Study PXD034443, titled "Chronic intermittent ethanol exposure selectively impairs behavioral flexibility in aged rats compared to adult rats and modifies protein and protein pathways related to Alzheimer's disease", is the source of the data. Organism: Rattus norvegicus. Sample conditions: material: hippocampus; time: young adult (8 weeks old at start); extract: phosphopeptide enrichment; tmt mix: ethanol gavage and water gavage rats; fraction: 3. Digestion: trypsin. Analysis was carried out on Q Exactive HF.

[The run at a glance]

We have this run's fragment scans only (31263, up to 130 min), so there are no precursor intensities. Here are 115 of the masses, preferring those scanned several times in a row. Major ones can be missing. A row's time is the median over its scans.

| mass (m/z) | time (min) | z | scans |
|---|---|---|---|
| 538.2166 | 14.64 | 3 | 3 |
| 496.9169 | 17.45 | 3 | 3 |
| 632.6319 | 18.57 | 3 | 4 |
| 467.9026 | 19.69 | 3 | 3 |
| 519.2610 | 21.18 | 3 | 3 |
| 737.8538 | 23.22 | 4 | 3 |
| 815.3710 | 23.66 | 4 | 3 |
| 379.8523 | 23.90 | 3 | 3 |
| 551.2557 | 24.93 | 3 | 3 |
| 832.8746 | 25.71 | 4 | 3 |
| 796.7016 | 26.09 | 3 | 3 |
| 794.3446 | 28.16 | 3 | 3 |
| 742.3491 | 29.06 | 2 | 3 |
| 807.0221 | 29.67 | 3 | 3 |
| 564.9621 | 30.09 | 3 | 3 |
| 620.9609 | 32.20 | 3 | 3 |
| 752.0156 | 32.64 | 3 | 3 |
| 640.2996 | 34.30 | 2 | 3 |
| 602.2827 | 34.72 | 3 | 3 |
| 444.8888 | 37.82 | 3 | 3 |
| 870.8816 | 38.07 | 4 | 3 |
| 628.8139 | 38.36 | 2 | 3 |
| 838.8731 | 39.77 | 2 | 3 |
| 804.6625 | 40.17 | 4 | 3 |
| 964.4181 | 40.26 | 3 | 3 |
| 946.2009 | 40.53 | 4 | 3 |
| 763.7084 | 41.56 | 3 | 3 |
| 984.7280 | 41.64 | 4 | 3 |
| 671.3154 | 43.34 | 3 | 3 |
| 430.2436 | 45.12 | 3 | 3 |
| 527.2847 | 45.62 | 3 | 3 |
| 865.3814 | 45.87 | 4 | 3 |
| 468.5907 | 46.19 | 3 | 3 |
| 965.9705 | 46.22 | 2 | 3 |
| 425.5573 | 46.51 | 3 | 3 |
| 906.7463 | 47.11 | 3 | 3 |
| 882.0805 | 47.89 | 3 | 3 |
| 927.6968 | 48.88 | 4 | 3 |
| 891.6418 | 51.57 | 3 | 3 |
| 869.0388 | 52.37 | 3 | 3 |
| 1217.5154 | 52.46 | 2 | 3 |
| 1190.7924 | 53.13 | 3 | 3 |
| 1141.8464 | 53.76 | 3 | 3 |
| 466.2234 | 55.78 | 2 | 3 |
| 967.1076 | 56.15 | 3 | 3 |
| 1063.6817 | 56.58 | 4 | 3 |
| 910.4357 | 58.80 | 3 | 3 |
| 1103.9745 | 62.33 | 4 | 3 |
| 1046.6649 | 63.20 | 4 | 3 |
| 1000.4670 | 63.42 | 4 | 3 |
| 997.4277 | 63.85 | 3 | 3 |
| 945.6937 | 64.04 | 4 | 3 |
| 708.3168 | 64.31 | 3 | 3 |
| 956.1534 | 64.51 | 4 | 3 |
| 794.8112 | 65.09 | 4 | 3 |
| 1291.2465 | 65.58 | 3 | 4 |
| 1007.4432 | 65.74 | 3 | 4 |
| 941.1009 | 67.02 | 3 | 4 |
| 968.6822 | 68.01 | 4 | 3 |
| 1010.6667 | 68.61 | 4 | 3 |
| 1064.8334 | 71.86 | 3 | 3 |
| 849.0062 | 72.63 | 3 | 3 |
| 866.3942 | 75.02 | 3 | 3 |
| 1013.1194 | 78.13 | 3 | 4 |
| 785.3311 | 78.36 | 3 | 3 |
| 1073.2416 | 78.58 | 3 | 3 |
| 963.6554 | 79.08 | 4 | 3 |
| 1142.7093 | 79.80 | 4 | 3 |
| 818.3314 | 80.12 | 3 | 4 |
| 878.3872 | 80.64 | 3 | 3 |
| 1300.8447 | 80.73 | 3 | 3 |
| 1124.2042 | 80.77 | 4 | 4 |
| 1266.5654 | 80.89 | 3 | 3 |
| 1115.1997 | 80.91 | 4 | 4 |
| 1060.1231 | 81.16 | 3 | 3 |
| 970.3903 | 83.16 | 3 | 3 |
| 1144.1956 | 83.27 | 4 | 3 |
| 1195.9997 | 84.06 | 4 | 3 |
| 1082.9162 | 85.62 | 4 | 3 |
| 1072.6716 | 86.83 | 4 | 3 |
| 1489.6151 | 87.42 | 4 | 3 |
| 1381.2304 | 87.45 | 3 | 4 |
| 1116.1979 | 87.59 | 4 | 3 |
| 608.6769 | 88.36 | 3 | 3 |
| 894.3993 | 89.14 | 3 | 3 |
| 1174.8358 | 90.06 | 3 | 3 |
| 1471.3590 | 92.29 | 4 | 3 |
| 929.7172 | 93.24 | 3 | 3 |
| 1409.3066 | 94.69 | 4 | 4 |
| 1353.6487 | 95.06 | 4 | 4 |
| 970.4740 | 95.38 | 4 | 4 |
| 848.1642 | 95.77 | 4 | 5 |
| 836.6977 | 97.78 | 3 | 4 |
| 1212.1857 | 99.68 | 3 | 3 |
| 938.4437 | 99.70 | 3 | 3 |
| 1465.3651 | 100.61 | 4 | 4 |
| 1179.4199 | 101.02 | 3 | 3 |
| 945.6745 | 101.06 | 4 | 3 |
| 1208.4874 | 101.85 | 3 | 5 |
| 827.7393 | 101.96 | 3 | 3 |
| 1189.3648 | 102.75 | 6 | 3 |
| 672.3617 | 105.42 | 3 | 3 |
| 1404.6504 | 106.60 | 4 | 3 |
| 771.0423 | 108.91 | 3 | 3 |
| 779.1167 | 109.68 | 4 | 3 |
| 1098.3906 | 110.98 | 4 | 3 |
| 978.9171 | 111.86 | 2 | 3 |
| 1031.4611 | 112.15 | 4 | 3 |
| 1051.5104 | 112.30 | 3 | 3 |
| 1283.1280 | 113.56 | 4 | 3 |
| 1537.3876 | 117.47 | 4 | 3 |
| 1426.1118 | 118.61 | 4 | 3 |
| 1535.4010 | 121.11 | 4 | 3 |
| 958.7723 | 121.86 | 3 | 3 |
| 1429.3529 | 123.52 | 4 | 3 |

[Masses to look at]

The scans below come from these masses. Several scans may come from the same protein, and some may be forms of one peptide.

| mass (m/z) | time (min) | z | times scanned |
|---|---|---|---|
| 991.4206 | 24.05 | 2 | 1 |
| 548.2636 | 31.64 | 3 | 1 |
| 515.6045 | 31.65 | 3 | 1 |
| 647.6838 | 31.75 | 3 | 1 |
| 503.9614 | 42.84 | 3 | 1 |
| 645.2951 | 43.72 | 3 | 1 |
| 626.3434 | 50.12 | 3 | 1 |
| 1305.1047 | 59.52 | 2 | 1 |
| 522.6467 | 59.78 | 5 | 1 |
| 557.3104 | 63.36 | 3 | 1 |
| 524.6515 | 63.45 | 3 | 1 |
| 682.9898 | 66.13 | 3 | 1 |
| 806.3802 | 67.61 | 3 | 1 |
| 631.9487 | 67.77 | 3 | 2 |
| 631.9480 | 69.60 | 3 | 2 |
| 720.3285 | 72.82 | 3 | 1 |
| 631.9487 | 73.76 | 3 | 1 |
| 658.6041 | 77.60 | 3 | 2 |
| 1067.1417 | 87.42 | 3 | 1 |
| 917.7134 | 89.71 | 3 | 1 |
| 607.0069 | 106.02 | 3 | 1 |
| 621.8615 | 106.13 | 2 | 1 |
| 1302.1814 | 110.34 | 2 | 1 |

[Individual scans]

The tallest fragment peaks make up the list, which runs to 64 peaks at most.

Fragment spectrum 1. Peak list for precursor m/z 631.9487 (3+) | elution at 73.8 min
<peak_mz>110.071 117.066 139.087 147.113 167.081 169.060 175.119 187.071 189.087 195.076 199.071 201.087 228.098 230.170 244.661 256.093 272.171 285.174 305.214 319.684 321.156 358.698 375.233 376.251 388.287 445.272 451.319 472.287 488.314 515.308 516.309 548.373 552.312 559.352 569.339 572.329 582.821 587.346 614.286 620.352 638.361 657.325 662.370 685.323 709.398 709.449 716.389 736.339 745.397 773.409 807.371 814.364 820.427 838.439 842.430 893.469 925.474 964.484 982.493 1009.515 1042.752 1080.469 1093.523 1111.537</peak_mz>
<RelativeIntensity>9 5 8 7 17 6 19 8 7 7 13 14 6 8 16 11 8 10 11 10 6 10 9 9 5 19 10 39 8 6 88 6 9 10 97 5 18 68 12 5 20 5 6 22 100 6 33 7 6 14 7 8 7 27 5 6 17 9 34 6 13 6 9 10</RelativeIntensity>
Marked peaks:
709.398	y7-H3PO4
569.339	y5
516.309	b3-H3PO4
587.346	b4-H3PO4
472.287	y4
982.493	y10-H3PO4
716.389	b5-H3PO4
838.439	y8-H3PO4
685.323	b4
638.361	y6-H3PO4
445.272	b2-H3PO4
175.119	y1
925.474	y9-H3PO4
201.087	AE internal
773.409	b6-H3PO4
614.286	b3
305.214	intact tag
1111.537	y11-H3PO4
319.684	y6-H3PO4²⁺
285.174	y5²⁺
376.251	b1
552.312	y5-NH3
375.233	y3
814.364	b5
187.071	EG internal
807.371	y7
736.339	y6
169.060	EG-H2O internal
1080.469	y10
657.325	a4
Leading candidate: (tmtpro)-AS(ph)AAEGSEAS(ph)PPSLR, 99%
Source protein: Kelch repeat and BTB domain containing 11 (Kbtbd11, D4A5J1)

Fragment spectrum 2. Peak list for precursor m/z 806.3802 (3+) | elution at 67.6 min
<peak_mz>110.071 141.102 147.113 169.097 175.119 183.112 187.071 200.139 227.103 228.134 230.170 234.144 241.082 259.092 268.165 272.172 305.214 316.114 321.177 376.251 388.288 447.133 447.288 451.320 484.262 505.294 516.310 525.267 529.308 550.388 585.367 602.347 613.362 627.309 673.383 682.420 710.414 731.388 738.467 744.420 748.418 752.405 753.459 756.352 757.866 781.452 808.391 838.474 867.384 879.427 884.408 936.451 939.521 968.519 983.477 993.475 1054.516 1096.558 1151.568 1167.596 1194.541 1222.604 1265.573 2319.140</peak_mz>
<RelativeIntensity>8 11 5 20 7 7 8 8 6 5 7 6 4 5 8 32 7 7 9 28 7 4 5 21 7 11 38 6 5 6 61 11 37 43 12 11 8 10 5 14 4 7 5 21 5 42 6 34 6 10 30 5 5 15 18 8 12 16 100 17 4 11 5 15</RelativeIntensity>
Marked peaks:
1151.568	y10
627.309	y5
781.452	b6-H3PO4
516.310	b3-H3PO4
613.362	b4-H3PO4
838.474	b7-H3PO4
272.172	y2
884.408	y7
376.251	b1
756.352	y6
169.097	PA internal
983.477	y8
1167.596	b10-H3PO4
1096.558	b9-H3PO4
1054.516	y9
141.102	PA-CO internal
1222.604	y11
879.427	b6
710.414	b5-H3PO4
200.139	VQ-CO internal
268.165	PAV internal
187.071	GE internal
175.119	y1
316.114	GEE internal
305.214	intact tag
227.103	EP internal
525.267	PAVQE internal
867.384	y7-NH3
808.391	b5
1265.573	b10
447.288	b2
228.134	VQ internal
259.092	EE internal
936.451	b7
241.082	EE-H2O internal
1194.541	b9
Leading candidate: (tmtpro)-AAS(ph)PPAGEEAPAVQEPEEPR as its M+1 isotope, 99%
Source protein: Farnesyl diphosphate synthase (Rusc1, A0A8I5Y687)

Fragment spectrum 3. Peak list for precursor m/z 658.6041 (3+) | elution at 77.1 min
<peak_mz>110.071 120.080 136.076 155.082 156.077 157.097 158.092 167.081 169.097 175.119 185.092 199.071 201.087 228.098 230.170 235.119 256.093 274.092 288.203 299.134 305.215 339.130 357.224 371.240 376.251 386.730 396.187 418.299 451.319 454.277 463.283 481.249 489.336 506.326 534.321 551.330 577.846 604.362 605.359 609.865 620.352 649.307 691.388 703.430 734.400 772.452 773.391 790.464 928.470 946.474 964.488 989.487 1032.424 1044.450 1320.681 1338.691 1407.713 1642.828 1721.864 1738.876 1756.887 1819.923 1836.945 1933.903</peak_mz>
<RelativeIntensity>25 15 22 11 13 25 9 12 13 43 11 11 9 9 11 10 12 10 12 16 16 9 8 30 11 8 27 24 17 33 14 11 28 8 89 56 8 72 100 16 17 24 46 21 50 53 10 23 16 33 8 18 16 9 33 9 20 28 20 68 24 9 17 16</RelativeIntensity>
Against scan 1, the neutral mass is about 79.97 Da heavier. Recurring here: that scan's b1 and y1. Shifted by that mass: that scan's y5 to 649.307.
Marked peaks:
605.359	b4
534.321	b3
551.330	y5-H3PO4
734.400	b5
175.119	y1
454.277	y4-H3PO4
649.307	y5
989.487	b8-H3PO4
305.215	intact tag
463.283	b2
288.203	y2
376.251	b1
158.092	y1-NH3
357.224	y3-H3PO4
506.326	a3
Leading candidate: (tmtpro)-ASAAEGS(ph)EAS(ph)PPS(ph)LR, 95%
Source protein: Kelch repeat and BTB domain containing 11 (Kbtbd11, D4A5J1)

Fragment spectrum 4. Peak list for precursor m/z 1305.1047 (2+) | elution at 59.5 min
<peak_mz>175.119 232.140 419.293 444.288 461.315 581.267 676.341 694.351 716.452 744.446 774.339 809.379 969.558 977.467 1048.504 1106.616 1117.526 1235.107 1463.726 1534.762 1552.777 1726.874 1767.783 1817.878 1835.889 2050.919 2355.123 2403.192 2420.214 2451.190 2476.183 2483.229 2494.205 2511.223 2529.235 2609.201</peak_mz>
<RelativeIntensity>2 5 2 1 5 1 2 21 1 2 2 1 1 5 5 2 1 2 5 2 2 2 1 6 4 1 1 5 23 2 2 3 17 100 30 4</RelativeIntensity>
Marked peaks:
694.351	y6
1817.878	b13-H3PO4
1048.504	y10
461.315	b1
977.467	y9
232.140	y2
1463.726	b9-H3PO4
2609.201	precursor
1534.762	b10-H3PO4
676.341	y6-H2O
744.446	b3
175.119	y1
1106.616	b6
581.267	y5
969.558	b5
2050.919	y18-H3PO4
1117.526	y11-H3PO4
809.379	y7
1767.783	y16-H3PO4
716.452	a3
Leading candidate: (tmtpro)-RPWPQHQC(cam)S(ph)APADLGYEGR, 99%
Source protein: Protein phosphatase 1E (Ppm1e, Q80Z30)

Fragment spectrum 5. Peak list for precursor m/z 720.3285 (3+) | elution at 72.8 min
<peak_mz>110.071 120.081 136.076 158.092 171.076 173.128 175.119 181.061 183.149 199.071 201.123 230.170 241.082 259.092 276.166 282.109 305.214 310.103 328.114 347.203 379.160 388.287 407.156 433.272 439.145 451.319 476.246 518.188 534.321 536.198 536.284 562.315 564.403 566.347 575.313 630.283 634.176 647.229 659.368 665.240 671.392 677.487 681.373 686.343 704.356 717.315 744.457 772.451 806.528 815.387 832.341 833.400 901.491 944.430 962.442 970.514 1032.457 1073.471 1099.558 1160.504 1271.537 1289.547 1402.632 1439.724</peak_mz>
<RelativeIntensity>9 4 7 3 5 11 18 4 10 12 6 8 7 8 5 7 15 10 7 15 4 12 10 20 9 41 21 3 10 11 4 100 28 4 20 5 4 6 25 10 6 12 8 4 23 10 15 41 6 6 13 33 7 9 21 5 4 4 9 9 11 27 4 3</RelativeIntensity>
Marked peaks:
562.315	b2
772.451	b4
833.400	y7
1289.547	y11-H3PO4
659.368	b3
704.356	y6
476.246	y4
962.442	y8
433.272	b1
575.313	y5
175.119	y1
305.214	intact tag
744.457	a4
347.203	y3
534.321	a2
1160.504	y10-H3PO4
944.430	y8-H2O
1099.558	b7-H3PO4
259.092	EE internal
901.491	b5
241.082	EE-H2O internal
815.387	y7-H2O
970.514	b6-H3PO4
276.166	y2
1402.632	y12-H3PO4
1073.471	y9-H2O
686.343	y6-H2O
158.092	y1-NH3
Leading candidate: (tmtpro)-QEPIES(ph)EEEEVEATR, 99%
Source protein: Histone deacetylase 4 (Hdac4, Q99P99)

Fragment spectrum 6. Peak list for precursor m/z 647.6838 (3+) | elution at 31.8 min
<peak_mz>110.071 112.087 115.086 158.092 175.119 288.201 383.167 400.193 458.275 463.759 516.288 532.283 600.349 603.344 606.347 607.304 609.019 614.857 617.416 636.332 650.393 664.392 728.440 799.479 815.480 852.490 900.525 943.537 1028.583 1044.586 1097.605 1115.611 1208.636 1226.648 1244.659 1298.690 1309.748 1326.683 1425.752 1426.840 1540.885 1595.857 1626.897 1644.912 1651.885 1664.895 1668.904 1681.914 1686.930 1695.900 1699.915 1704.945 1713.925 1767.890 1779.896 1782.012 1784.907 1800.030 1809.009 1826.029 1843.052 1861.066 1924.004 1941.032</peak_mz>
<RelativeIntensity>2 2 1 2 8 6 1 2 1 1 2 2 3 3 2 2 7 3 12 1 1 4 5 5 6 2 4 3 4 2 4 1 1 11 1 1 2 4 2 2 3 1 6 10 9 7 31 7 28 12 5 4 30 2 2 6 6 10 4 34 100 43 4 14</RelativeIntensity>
Marked peaks:
1941.032	precursor
617.416	b2
1226.648	y11-H3PO4
175.119	y1
815.480	b4-H3PO4
799.479	y7
728.440	y6
1028.583	y9
900.525	y8
1326.683	b8
1097.605	y10-H3PO4
664.392	b9-H3PO4²⁺
1540.885	b11-H3PO4
614.857	b8-H3PO4²⁺
943.537	b5-H3PO4
516.288	y4
1044.586	b6-H3PO4
1426.840	b10-H3PO4
1425.752	b9
112.087	imm R-NH3
607.304	b7²⁺
400.193	y3-NH3
158.092	y1-NH3
1298.690	a8
Leading candidate: (tmtpro)-RRES(ph)QTALVVNQR, 99%
Source protein: Transmembrane protein 100 (Tmem100, Q569C0)

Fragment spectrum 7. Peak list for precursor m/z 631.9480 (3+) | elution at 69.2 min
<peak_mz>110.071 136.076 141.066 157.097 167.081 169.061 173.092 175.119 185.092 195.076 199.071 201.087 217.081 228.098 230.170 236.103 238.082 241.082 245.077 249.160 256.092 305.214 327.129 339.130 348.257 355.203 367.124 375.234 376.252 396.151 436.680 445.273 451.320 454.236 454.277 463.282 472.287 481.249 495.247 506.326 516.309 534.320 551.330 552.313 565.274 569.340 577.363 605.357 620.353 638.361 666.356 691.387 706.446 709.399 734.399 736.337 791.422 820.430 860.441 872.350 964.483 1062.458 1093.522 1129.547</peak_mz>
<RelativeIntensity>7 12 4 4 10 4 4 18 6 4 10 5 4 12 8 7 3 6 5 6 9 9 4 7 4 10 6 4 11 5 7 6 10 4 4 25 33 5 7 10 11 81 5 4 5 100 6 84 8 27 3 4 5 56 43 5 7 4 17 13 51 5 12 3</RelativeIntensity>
The same precursor as scan 1, but 5 min earlier. A modification may sit on another residue here, which would move the fragments between the two sites. Shared peaks include scan 1's b1, y1, y3, y4, y5 and y6.
Marked peaks:
569.340	y5
605.357	b4
534.320	b3
709.399	y7-H3PO4
734.399	b5
472.287	y4
638.361	y6-H3PO4
463.282	b2
175.119	y1
860.441	b7-H3PO4
516.309	b3-H2O
376.252	b1
506.326	a3
167.081	PS-H2O internal
355.203	y7-H3PO4²⁺
305.214	intact tag
791.422	b6
577.363	a4
185.092	PS internal
445.273	b2-H2O
1062.458	y10-H3PO4
551.330	y5-H2O
736.337	y6
201.087	AE internal
348.257	a1
375.234	y3
157.097	PS-CO internal
552.313	y5-NH3
173.092	AE-CO internal
454.277	y4-H2O
Leading candidate: (tmtpro)-ASAAEGS(ph)EAS(ph)PPSLR, 99%
Source protein: Kelch repeat and BTB domain containing 11 (Kbtbd11, D4A5J1)

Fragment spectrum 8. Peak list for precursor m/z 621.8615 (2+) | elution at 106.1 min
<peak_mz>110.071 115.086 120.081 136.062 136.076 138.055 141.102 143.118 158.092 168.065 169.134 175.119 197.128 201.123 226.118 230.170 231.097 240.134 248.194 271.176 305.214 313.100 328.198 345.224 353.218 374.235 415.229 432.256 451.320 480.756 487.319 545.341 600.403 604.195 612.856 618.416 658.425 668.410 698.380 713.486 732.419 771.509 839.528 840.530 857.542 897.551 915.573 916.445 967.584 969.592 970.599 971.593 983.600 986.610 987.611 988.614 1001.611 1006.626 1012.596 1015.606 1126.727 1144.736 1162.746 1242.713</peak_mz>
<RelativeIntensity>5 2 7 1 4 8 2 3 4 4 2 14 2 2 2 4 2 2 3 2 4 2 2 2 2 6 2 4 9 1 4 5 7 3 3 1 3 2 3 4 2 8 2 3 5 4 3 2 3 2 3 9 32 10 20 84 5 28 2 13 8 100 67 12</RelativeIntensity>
Marked peaks:
175.119	y1
1242.713	precursor
771.509	y7
600.403	b3-H3PO4
857.542	b6-H3PO4
545.341	y5
432.256	y4
158.092	y1-NH3
713.486	b4-H3PO4
487.319	b2-H3PO4
305.214	intact tag
658.425	y6
612.856	precursor-H2O²⁺
698.380	b3
415.229	y4-NH3
328.198	y3-NH3
345.224	y3
271.176	y2-NH3
Leading candidate: (tmtpro)-S(ph)LLLSGLR, 90%
Source protein: Junctophilin-4 (Jph4, Q69FB3)

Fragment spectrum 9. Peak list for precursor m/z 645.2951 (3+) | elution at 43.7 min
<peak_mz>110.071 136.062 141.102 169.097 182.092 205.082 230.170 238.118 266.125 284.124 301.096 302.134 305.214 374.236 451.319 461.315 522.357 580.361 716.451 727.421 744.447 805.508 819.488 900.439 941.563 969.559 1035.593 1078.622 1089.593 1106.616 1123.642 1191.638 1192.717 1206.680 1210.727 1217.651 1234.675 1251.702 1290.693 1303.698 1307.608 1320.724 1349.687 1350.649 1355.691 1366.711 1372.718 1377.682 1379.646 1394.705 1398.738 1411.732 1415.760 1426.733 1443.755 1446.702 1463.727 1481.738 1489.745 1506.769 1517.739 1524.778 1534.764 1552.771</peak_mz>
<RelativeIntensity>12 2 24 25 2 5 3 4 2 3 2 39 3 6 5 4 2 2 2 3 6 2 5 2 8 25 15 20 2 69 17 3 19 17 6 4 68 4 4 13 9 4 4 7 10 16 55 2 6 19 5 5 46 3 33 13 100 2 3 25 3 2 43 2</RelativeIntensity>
Compared with scan 4, the neutral mass is about 675.33 Da lighter. Shared peaks include that scan's b1, b3, b5 and b6. Moved by the same mass: scan 4's y9 to 302.134 (y3 here).
Marked peaks:
1463.727	b9-H3PO4
1106.616	b6
1234.675	b7
1534.764	b10-H3PO4
302.134	y3
169.097	AP internal
969.559	b5
141.102	AP-CO internal
1078.622	a6
1394.705	b8
1206.680	a7
1366.711	a8
110.071	imm H
941.563	a5
744.447	b3
205.082	y2
461.315	b1
1217.651	b7-NH3
284.124	y3-H2O
727.421	b3-NH3
305.214	intact tag
266.125	QH internal
1089.593	b6-NH3
1377.682	b8-NH3
716.451	a3
Leading candidate: (tmtpro)-RPWPQHQC(cam)S(ph)APAD, 99%
Source protein: Protein phosphatase 1E (Ppm1e, Q80Z30)

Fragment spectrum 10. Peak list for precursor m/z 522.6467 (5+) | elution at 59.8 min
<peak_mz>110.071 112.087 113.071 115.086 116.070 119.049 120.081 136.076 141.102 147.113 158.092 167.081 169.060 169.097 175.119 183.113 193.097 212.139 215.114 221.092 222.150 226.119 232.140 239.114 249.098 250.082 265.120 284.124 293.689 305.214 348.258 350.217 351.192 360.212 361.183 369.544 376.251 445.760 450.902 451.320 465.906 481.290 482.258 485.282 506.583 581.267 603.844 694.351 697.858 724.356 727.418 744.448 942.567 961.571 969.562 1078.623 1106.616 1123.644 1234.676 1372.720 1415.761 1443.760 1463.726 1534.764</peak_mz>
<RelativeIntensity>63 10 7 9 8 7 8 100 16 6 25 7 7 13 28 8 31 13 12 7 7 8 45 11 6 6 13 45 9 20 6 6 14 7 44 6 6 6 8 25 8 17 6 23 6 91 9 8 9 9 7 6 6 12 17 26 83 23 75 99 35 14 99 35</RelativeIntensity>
Same neutral mass as scan 4, at another charge and at about the same time. The peaks in common include that scan's b3, b5, b6, y1, y2, y5 and y6.
Marked peaks:
136.076	imm Y
1463.726	b9-H3PO4
581.267	y5
1106.616	b6
1234.676	b7
110.071	imm H
284.124	PAD internal
232.140	y2
361.183	y3
1534.764	b10-H3PO4
193.097	GY-CO internal
175.119	y1
1078.623	a6
158.092	y1-NH3
485.282	b5²⁺
305.214	intact tag
969.562	b5
141.102	AP-CO internal
169.097	AP internal
215.114	y2-NH3
112.087	imm R-NH3
697.858	b8²⁺
694.351	y6
226.119	PQ internal
727.418	b3-NH3
221.092	GY internal
744.448	b3
369.544	b6³⁺
Leading candidate: (tmtpro)-RPWPQHQC(cam)S(ph)APADLGYEGR, 99%
Source protein: Protein phosphatase 1E (Ppm1e, Q80Z30)

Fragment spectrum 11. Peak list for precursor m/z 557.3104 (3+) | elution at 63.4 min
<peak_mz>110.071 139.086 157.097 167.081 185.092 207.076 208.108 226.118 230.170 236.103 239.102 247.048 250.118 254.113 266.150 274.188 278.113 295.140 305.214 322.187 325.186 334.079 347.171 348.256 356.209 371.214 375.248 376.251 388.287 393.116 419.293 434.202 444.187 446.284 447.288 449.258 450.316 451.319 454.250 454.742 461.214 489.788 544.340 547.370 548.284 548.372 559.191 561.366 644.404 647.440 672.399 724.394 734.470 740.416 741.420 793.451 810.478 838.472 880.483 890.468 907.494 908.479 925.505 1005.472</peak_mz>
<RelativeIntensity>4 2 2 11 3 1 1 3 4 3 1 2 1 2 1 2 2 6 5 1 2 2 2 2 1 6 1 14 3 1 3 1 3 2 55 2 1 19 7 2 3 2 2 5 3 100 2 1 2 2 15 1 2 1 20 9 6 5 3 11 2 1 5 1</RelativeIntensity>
Marked peaks:
548.372	y2
447.288	b2
741.420	b5-H3PO4
451.319	y1
672.399	b4
376.251	b1
167.081	PS-H2O internal
838.472	b6-H3PO4
925.505	b7-H3PO4
305.214	intact tag
419.293	a2
226.118	PQ internal
185.092	PS internal
647.440	y3
157.097	PS-CO internal
734.470	y4
544.340	b3
348.256	a1
644.404	a4
1005.472	b7-H2O
393.116	PQS(ph) internal
Leading candidate: (tmtpro)-AAPQS(ph)PSVPK(tmtpro), 99%
Source protein: Nuclear pore complex protein Nup155 (Nup155, P37199)

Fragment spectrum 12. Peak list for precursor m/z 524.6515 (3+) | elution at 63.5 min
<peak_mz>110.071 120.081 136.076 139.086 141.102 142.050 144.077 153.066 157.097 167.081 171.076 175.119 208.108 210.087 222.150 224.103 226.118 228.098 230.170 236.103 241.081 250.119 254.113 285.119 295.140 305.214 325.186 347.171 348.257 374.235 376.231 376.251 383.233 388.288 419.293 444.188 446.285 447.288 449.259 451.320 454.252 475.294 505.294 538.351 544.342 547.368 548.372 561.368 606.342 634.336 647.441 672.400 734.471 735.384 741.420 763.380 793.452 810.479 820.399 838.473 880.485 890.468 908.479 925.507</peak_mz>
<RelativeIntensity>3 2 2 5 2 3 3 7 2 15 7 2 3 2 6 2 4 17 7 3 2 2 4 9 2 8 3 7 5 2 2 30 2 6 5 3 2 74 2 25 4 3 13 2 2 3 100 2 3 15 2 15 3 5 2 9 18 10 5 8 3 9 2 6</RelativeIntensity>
Compared with scan 11, this peptide measures about 97.98 Da lighter. Recurring here: that scan's b1, b2, b3, b4, y1, y2, y3 and y4.
Marked peaks:
548.372	y2
447.288	b2
376.251	b1
451.320	y1
672.400	b4
167.081	S(-h2o)P internal
810.479	a6
305.214	intact tag
838.473	b6
925.507	b7
139.086	S(-h2o)P-CO internal
348.257	a1
419.293	a2
254.113	S(-h2o)PS internal
226.118	PQ internal
734.471	y4
236.103	S(-h2o)PS-H2O internal
647.441	y3
741.420	b5
544.342	b3
295.140	PQS(-h2o) internal
908.479	b7-NH3
Leading candidate: (tmtpro)-AAPQS(-h2o)PSVPK(tmtpro), 85%
Source protein: Nuclear pore complex protein Nup155 (Nup155, P37199)

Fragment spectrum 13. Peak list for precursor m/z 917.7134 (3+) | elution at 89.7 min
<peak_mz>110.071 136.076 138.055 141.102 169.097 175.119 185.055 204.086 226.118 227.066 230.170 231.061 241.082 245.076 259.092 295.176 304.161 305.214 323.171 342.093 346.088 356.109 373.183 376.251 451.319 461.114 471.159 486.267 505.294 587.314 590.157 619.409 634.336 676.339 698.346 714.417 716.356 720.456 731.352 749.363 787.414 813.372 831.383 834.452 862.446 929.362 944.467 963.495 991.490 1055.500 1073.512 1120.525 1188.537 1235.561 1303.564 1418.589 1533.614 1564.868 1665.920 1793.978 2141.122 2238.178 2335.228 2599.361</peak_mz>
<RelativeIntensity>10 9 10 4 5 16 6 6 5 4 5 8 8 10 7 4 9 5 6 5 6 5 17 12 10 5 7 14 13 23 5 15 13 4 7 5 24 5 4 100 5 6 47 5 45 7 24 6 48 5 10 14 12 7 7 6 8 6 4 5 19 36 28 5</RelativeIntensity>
Marked peaks:
749.363	b4
991.490	b6
831.383	y7-H3PO4
862.446	b5
944.467	y8-H3PO4
716.356	y6-H3PO4
587.314	y5-H3PO4
373.183	y3-H3PO4
175.119	y1
1120.525	b7
486.267	y4-H3PO4
505.294	b2
634.336	b3
1188.537	y10-H3PO4
376.251	b1
245.076	ED internal
1073.512	y9-H3PO4
304.161	y2
1533.614	y13-H3PO4
241.082	EE-H2O internal
231.061	DD internal
1303.564	y11-H3PO4
259.092	EE internal
929.362	y7
471.159	y3
1235.561	b8
1418.589	y12-H3PO4
346.088	DDD internal
963.495	a6
305.214	intact tag
834.452	a5
461.114	DDDD internal
227.066	ED-H2O internal
731.352	b4-H2O
Leading candidate: (tmtpro)-AEEDLEEDDDDELDETLS(ph)ER, 99%
Source protein: Mitochondrial import receptor subunit TOM22 homolog (Tomm22, Q75Q41)

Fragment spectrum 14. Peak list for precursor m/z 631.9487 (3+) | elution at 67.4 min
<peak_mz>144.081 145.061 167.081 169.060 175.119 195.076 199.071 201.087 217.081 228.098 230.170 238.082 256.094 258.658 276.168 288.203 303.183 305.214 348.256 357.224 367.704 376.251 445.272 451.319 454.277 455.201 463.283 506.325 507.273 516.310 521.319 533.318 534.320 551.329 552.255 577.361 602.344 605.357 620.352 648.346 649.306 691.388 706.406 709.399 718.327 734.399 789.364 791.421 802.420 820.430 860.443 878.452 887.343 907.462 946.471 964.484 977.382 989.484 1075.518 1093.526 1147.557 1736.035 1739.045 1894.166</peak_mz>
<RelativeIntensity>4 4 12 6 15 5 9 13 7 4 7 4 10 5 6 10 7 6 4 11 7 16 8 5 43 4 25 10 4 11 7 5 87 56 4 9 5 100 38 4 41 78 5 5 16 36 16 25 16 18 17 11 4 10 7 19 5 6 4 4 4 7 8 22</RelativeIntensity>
Same precursor as scan 7, but 2 min earlier. A modification may sit on another residue here, which would move the fragments between the two sites. The peaks in common include that scan's b1, b2, b3, b4, b5, b6 and y1.
Marked peaks:
605.357	b4
534.320	b3
551.329	y5-H3PO4
454.277	y4-H3PO4
649.306	y5
734.399	b5
791.421	b6
463.283	b2
860.443	b7-H2O
376.251	b1
718.327	y6-H3PO4
789.364	y7-H3PO4
175.119	y1
201.087	AE internal
357.224	y3-H3PO4
516.310	b3-H2O
878.452	b7
506.325	a3
288.203	y2
199.071	SE-H2O internal
577.361	a4
445.272	b2-H2O
217.081	SE internal
989.484	b8-H2O
305.214	intact tag
276.168	y5-H3PO4²⁺
706.406	a5
552.255	y4
1147.557	b10-H3PO4
145.061	GS internal
348.256	a1
455.201	y3
887.343	y7
Leading candidate: (tmtpro)-ASAAEGSEAS(ph)PPS(ph)LR, 99%
Source protein: Kelch repeat and BTB domain containing 11 (Kbtbd11, D4A5J1)

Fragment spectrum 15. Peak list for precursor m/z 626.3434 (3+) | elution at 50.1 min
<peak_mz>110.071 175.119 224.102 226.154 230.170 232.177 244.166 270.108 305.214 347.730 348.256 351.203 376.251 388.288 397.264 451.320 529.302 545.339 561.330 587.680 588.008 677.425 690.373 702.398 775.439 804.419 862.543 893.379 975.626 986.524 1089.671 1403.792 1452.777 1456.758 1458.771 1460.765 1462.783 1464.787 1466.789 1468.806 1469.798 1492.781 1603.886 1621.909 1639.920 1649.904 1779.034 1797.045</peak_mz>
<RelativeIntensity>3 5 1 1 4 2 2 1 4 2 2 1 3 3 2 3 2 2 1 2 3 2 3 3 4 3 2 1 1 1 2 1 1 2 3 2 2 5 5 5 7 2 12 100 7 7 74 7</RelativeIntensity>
Marked peaks:
175.119	y1
305.214	intact tag
376.251	b1
702.398	y10-H3PO4²⁺
804.419	b5
690.373	b4
348.256	a1
545.339	y7-H3PO4²⁺
397.264	y4²⁺
347.730	y3²⁺
677.425	y3-NH3
862.543	y5-H3PO4
1089.671	y7-H3PO4
1403.792	y10-H3PO4
561.330	b3
986.524	b7-H3PO4
975.626	y6-H3PO4
Leading candidate: (tmtpro)-AGQENIS(ph)VSK(tmtpro)R, 90%
Source protein: Sodium/potassium-transporting ATPase subunit alpha-2 (Atp1a2, P06686)

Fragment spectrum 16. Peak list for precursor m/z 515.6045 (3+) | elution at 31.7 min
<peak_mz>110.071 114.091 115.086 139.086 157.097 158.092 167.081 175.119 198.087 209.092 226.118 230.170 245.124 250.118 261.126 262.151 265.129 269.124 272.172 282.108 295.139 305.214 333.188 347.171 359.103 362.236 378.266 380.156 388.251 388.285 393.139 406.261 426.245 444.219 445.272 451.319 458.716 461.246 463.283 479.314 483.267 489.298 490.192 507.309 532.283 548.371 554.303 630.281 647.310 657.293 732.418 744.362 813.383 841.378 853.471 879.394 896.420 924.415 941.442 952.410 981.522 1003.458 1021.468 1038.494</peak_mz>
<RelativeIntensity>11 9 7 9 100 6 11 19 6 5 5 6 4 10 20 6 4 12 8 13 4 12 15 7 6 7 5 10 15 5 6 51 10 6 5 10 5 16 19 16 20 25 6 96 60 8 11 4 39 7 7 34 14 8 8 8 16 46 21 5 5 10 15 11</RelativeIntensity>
Marked peaks:
507.309	b2
532.283	y5
406.261	b1
924.415	y9-NH3
647.310	y6
744.362	y7
489.298	b2-H2O
941.442	y9
175.119	y1
461.246	y4
479.314	a2
1021.468	y10-NH3
333.188	y3
813.383	y8
282.108	S(-h2o)PD internal
305.214	intact tag
167.081	S(-h2o)P internal
1038.494	y10
139.086	S(-h2o)P-CO internal
732.418	b4
158.092	y1-NH3
198.087	QS(-h2o) internal
262.151	y2
444.219	y4-NH3
226.118	PQ internal
378.266	a1
245.124	y2-NH3
630.281	y6-NH3
295.139	PQS(-h2o) internal
Leading candidate: (tmtpro)-TTPQS(-h2o)PDAQASR, 90%
Source protein: Diacylglycerol kinase (Dgkh, D3ZSZ6)

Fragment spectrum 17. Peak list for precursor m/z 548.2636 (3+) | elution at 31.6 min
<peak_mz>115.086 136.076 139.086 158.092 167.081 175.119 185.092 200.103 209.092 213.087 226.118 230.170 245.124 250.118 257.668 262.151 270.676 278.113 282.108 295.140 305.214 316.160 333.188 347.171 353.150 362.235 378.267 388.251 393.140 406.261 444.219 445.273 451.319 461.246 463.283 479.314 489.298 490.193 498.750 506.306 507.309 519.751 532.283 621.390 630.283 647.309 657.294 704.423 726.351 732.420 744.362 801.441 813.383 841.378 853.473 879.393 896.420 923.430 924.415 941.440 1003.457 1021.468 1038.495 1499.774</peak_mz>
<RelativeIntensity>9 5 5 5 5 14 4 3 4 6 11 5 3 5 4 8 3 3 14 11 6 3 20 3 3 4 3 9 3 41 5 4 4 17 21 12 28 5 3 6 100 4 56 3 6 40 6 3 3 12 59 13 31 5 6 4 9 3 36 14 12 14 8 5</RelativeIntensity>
Against scan 16, the neutral mass is about 97.98 Da heavier. Shared peaks include scan 16's b4, y1, y2, y3, y4, y5, y6 and y7.
Marked peaks:
507.309	b2
744.362	y7
532.283	y5
406.261	b1
647.309	y6
813.383	y8-H3PO4
489.298	b2-H2O
333.188	y3
461.246	y4
175.119	y1
941.440	y9-H3PO4
801.441	b5-H3PO4
479.314	a2
732.420	b4
226.118	PQ internal
1038.495	y10-H3PO4
262.151	y2
213.087	PD internal
305.214	intact tag
630.283	y6-NH3
444.219	y4-NH3
158.092	y1-NH3
185.092	PD-CO internal
519.751	y10-H3PO4²⁺
726.351	y7-H2O
704.423	a4
245.124	y2-NH3
316.160	y3-NH3
200.103	AQ internal
378.267	a1
Leading candidate: (tmtpro)-TTPQS(ph)PDAQASR, 99%
Source protein: Diacylglycerol kinase (Dgkh, D3ZSZ6)

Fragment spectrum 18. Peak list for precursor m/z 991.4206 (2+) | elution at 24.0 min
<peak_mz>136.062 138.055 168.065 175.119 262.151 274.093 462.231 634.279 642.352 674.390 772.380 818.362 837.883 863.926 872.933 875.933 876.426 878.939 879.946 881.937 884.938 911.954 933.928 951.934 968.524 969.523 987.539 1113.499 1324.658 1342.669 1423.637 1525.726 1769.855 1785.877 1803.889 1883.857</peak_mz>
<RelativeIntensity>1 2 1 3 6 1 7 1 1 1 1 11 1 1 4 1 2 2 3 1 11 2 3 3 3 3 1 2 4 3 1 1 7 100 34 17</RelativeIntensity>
Marked peaks:
818.362	y8
462.231	y4
262.151	y2
175.119	y1
674.390	b4-H3PO4
634.279	y6
Leading candidate: (tmtpro)-S(ph)GSRPQS(ph)PSGDAESR, 60% or (tmtpro)-SGS(ph)RPQS(ph)PSGDAESR, 30%
Same sequence; the site is what is uncertain.
Source protein: Kelch repeat and BTB domain containing 11 (Kbtbd11, D4A5J1)

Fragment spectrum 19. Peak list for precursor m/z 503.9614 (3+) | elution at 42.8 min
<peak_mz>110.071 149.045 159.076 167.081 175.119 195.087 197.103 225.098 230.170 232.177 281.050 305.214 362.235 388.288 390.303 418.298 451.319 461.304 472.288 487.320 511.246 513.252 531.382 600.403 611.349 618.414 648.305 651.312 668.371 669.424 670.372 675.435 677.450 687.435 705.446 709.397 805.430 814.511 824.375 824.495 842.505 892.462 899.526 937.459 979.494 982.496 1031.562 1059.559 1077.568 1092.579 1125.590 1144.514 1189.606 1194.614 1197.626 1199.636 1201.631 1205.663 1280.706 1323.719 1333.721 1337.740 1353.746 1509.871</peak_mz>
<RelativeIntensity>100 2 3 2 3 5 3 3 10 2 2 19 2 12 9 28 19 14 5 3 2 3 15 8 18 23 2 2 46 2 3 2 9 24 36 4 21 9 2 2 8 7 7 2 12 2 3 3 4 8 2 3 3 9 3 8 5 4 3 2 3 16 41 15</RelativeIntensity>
Marked peaks:
110.071	imm H
668.371	y3
705.446	b4
418.298	b1
687.435	b4-H2O
618.414	b3
805.430	y4
305.214	intact tag
451.319	y1
611.349	y2
531.382	b2
1509.871	precursor
979.494	y6
814.511	a5
677.450	a4
390.303	a1
1092.579	y7
842.505	b5
600.403	b3-H2O
892.462	y5
899.526	b6
195.087	HG internal
197.103	SH-CO internal
1059.559	b7
1031.562	a7
225.098	SH internal
824.495	b5-H2O
Leading candidate: (tmtpro)-IISSHGC(cam)K(tmtpro), 99%
Source protein: Sodium/potassium-transporting ATPase subunit alpha-2 (Atp1a2, P06686)

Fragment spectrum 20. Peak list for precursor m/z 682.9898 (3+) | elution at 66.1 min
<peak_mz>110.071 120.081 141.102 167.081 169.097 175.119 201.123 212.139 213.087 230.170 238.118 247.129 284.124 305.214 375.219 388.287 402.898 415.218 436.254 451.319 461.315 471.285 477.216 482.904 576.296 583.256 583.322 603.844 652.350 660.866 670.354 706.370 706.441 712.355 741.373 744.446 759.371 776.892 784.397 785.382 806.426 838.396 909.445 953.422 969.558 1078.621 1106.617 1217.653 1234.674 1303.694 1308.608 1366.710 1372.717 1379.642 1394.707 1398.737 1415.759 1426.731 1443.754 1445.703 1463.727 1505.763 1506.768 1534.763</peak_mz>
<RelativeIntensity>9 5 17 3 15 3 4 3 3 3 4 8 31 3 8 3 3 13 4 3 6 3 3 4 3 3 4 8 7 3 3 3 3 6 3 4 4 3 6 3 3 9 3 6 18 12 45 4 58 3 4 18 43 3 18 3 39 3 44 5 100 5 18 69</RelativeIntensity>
Relative to scan 9, the neutral mass is about 113.08 Da heavier. Shared peaks include scan 9's b1, b3, b5, b6, b7 and b8. Moved by the same mass: that scan's y3 to 415.218 (y4 here).
Marked peaks:
1463.727	b9-H3PO4
1534.763	b10-H3PO4
1234.674	b7
1106.617	b6
284.124	PAD internal
1394.707	b8
1366.710	a8
969.558	b5
141.102	AP-CO internal
169.097	AP internal
415.218	y4
1078.621	a6
110.071	imm H
247.129	y2
461.315	b1
1217.653	b7-NH3
744.446	b3
305.214	intact tag
909.445	b13-H3PO4²⁺
Leading candidate: (tmtpro)-RPWPQHQC(cam)S(ph)APADL, 99%
Source protein: Protein phosphatase 1E (Ppm1e, Q80Z30)

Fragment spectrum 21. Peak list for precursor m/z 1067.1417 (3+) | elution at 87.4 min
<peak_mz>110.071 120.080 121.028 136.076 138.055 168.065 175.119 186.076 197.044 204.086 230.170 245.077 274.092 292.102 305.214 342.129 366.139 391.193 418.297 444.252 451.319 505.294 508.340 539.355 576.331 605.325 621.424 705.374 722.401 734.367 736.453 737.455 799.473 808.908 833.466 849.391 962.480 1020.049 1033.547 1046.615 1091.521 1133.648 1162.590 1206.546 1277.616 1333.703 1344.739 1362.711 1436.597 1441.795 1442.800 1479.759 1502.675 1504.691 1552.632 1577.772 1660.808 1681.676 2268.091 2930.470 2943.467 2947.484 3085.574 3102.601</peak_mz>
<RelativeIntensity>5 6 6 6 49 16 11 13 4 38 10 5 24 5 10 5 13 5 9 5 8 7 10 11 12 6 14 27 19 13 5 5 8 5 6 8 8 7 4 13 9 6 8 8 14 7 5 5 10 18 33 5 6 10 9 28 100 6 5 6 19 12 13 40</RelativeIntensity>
Marked peaks:
1277.616	b9
734.367	y6
175.119	y1
1436.597	y12
305.214	intact tag
1091.521	y9
849.391	y7
962.480	y8
1162.590	b8
1206.546	y10
833.466	b5
605.325	y5
391.193	y3
1033.547	b7
Leading candidate: AEAEK(tmtpro)AEEDLEEDDDDELDETLSER, 90%
Source protein: Mitochondrial import receptor subunit TOM22 homolog (Tomm22, Q75Q41)

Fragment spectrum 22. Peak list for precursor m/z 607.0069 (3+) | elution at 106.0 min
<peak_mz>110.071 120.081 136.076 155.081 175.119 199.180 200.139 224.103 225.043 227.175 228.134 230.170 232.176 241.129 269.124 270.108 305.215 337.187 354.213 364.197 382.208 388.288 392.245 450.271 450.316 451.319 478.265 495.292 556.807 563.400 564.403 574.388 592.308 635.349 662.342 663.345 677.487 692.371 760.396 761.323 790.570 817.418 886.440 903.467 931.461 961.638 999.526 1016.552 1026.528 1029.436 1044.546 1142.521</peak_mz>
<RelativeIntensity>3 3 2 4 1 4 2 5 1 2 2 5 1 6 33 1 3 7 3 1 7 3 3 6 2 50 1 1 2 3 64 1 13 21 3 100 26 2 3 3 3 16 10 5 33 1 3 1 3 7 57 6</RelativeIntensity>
Marked peaks:
663.345	b4-H3PO4
564.403	y2
1044.546	b8-H3PO4
451.319	y1
931.461	b7-H3PO4
269.124	PGN internal
677.487	y3
817.418	b6-H3PO4
592.308	b3-H3PO4
382.208	PGNL internal
1029.436	b7
1142.521	b8
155.081	PG internal
199.180	LL-CO internal
790.570	y4
392.245	b1
305.215	intact tag
760.396	b5-H3PO4
761.323	b4
200.139	NL-CO internal
227.175	LL internal
228.134	NL internal
495.292	a2
961.638	y6
Leading candidate: (tmtpro)-SMS(ph)APGNLLLK(tmtpro), 98%
Source protein: Calcium/calmodulin-dependent protein kinase kinase 1 (Camkk1, P97756)

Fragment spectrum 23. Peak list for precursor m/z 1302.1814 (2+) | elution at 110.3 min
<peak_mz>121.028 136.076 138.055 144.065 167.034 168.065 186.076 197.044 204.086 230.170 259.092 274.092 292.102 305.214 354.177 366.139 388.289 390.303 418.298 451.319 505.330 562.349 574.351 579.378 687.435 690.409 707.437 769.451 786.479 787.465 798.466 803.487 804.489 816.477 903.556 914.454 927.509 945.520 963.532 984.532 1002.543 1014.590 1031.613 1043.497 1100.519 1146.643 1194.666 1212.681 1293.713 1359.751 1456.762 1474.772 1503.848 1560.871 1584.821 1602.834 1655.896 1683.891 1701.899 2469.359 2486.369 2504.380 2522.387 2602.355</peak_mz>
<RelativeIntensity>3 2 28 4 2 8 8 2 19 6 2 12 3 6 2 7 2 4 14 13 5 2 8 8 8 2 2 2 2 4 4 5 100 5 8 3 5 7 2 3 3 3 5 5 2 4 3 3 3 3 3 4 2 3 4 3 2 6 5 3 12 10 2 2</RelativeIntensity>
Marked peaks:
804.489	y4
418.298	b1
451.319	y1
574.351	b3-H3PO4
579.378	y2
687.435	b4-H3PO4
903.556	y5
945.520	b6-H3PO4
305.214	intact tag
1031.613	y6
1701.899	b13-H3PO4
1043.497	b6
505.330	b2
816.477	b5-H3PO4
1146.643	y7
390.303	a1
787.465	y4-NH3
1474.772	b11-H3PO4
1002.543	b7-H3PO4
1602.834	b12-H3PO4
1560.871	y11
1293.713	y8
1014.590	y6-NH3
914.454	b5
1212.681	b9-H3PO4
1359.751	b10-H3PO4
707.437	y3
786.479	y4-H2O
1503.848	y10
1100.519	b7
354.177	PQQ internal
259.092	EE internal
690.409	y3-NH3
562.349	y2-NH3
Leading candidate: (tmtpro)-LSS(ph)IEEGPLFDQVPQQK(tmtpro), 98%
Source protein: Microtubule-associated protein (Map4, A0A8I5ZRQ1)

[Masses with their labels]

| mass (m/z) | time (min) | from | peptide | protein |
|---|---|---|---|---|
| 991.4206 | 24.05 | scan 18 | (tmtpro)-S(ph)GSRPQS(ph)PSGDAESR (site uncertain) | Kbtbd11 |
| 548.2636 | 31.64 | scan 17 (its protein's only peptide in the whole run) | (tmtpro)-TTPQS(ph)PDAQASR | Dgkh (rests on one peptide) |
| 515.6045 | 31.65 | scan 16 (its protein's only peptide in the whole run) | (tmtpro)-TTPQS(-h2o)PDAQASR | Dgkh (rests on one peptide) |
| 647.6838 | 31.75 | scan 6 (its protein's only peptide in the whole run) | (tmtpro)-RRES(ph)QTALVVNQR | Tmem100 (rests on one peptide) |
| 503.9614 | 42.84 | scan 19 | (tmtpro)-IISSHGC(cam)K(tmtpro) | Atp1a2 |
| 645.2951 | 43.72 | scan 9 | (tmtpro)-RPWPQHQC(cam)S(ph)APAD | Ppm1e |
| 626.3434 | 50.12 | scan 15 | (tmtpro)-AGQENIS(ph)VSK(tmtpro)R | Atp1a2 |
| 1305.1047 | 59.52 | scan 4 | (tmtpro)-RPWPQHQC(cam)S(ph)APADLGYEGR | Ppm1e |
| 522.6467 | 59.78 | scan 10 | (tmtpro)-RPWPQHQC(cam)S(ph)APADLGYEGR | Ppm1e |
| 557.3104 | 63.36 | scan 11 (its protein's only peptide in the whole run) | (tmtpro)-AAPQS(ph)PSVPK(tmtpro) | Nup155 (rests on one peptide) |
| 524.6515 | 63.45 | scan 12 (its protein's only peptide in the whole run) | (tmtpro)-AAPQS(-h2o)PSVPK(tmtpro) | Nup155 (rests on one peptide) |
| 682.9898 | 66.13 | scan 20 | (tmtpro)-RPWPQHQC(cam)S(ph)APADL | Ppm1e |
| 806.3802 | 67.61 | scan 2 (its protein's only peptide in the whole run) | (tmtpro)-AAS(ph)PPAGEEAPAVQEPEEPR as its M+1 isotope | Rusc1 (rests on one peptide) |
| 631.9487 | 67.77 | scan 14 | (tmtpro)-ASAAEGSEAS(ph)PPS(ph)LR | Kbtbd11 |
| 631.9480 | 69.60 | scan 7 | (tmtpro)-ASAAEGS(ph)EAS(ph)PPSLR | Kbtbd11 |
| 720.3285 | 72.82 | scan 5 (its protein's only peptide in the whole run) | (tmtpro)-QEPIES(ph)EEEEVEATR | Hdac4 (rests on one peptide) |
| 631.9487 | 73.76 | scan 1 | (tmtpro)-AS(ph)AAEGSEAS(ph)PPSLR | Kbtbd11 |
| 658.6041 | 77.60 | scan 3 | (tmtpro)-ASAAEGS(ph)EAS(ph)PPS(ph)LR | Kbtbd11 |
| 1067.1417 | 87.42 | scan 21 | AEAEK(tmtpro)AEEDLEEDDDDELDETLSER | Tomm22 |
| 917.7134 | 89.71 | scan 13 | (tmtpro)-AEEDLEEDDDDELDETLS(ph)ER | Tomm22 |
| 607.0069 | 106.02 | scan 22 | (tmtpro)-SMS(ph)APGNLLLK(tmtpro) | Camkk1 |
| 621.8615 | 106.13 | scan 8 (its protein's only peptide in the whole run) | (tmtpro)-S(ph)LLLSGLR | Jph4 (rests on one peptide) |
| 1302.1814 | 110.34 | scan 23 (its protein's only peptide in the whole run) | (tmtpro)-LSS(ph)IEEGPLFDQVPQQK(tmtpro) | Map4 (rests on one peptide) |

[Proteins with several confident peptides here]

- Scans 1, 3, 7, 14 and 18: 2 peptides of Kelch repeat and BTB domain containing 11 (Kbtbd11, D4A5J1). These scans cover residues 61-75 and 314-328 of its 633 residues.
- Scans 4, 9, 10 and 20: 3 peptides of Protein phosphatase 1E (Ppm1e, Q80Z30). These scans cover residues 524-542 of its 750 residues.
- Scans 13 and 21: 2 peptides of Mitochondrial import receptor subunit TOM22 homolog (Tomm22, Q75Q41). These scans cover residues 23-47 of its 142 residues.
- Scans 15 and 19: 2 peptides of Sodium/potassium-transporting ATPase subunit alpha-2 (Atp1a2, P06686). These scans cover residues 203-210 and 433-443 of its 1020 residues.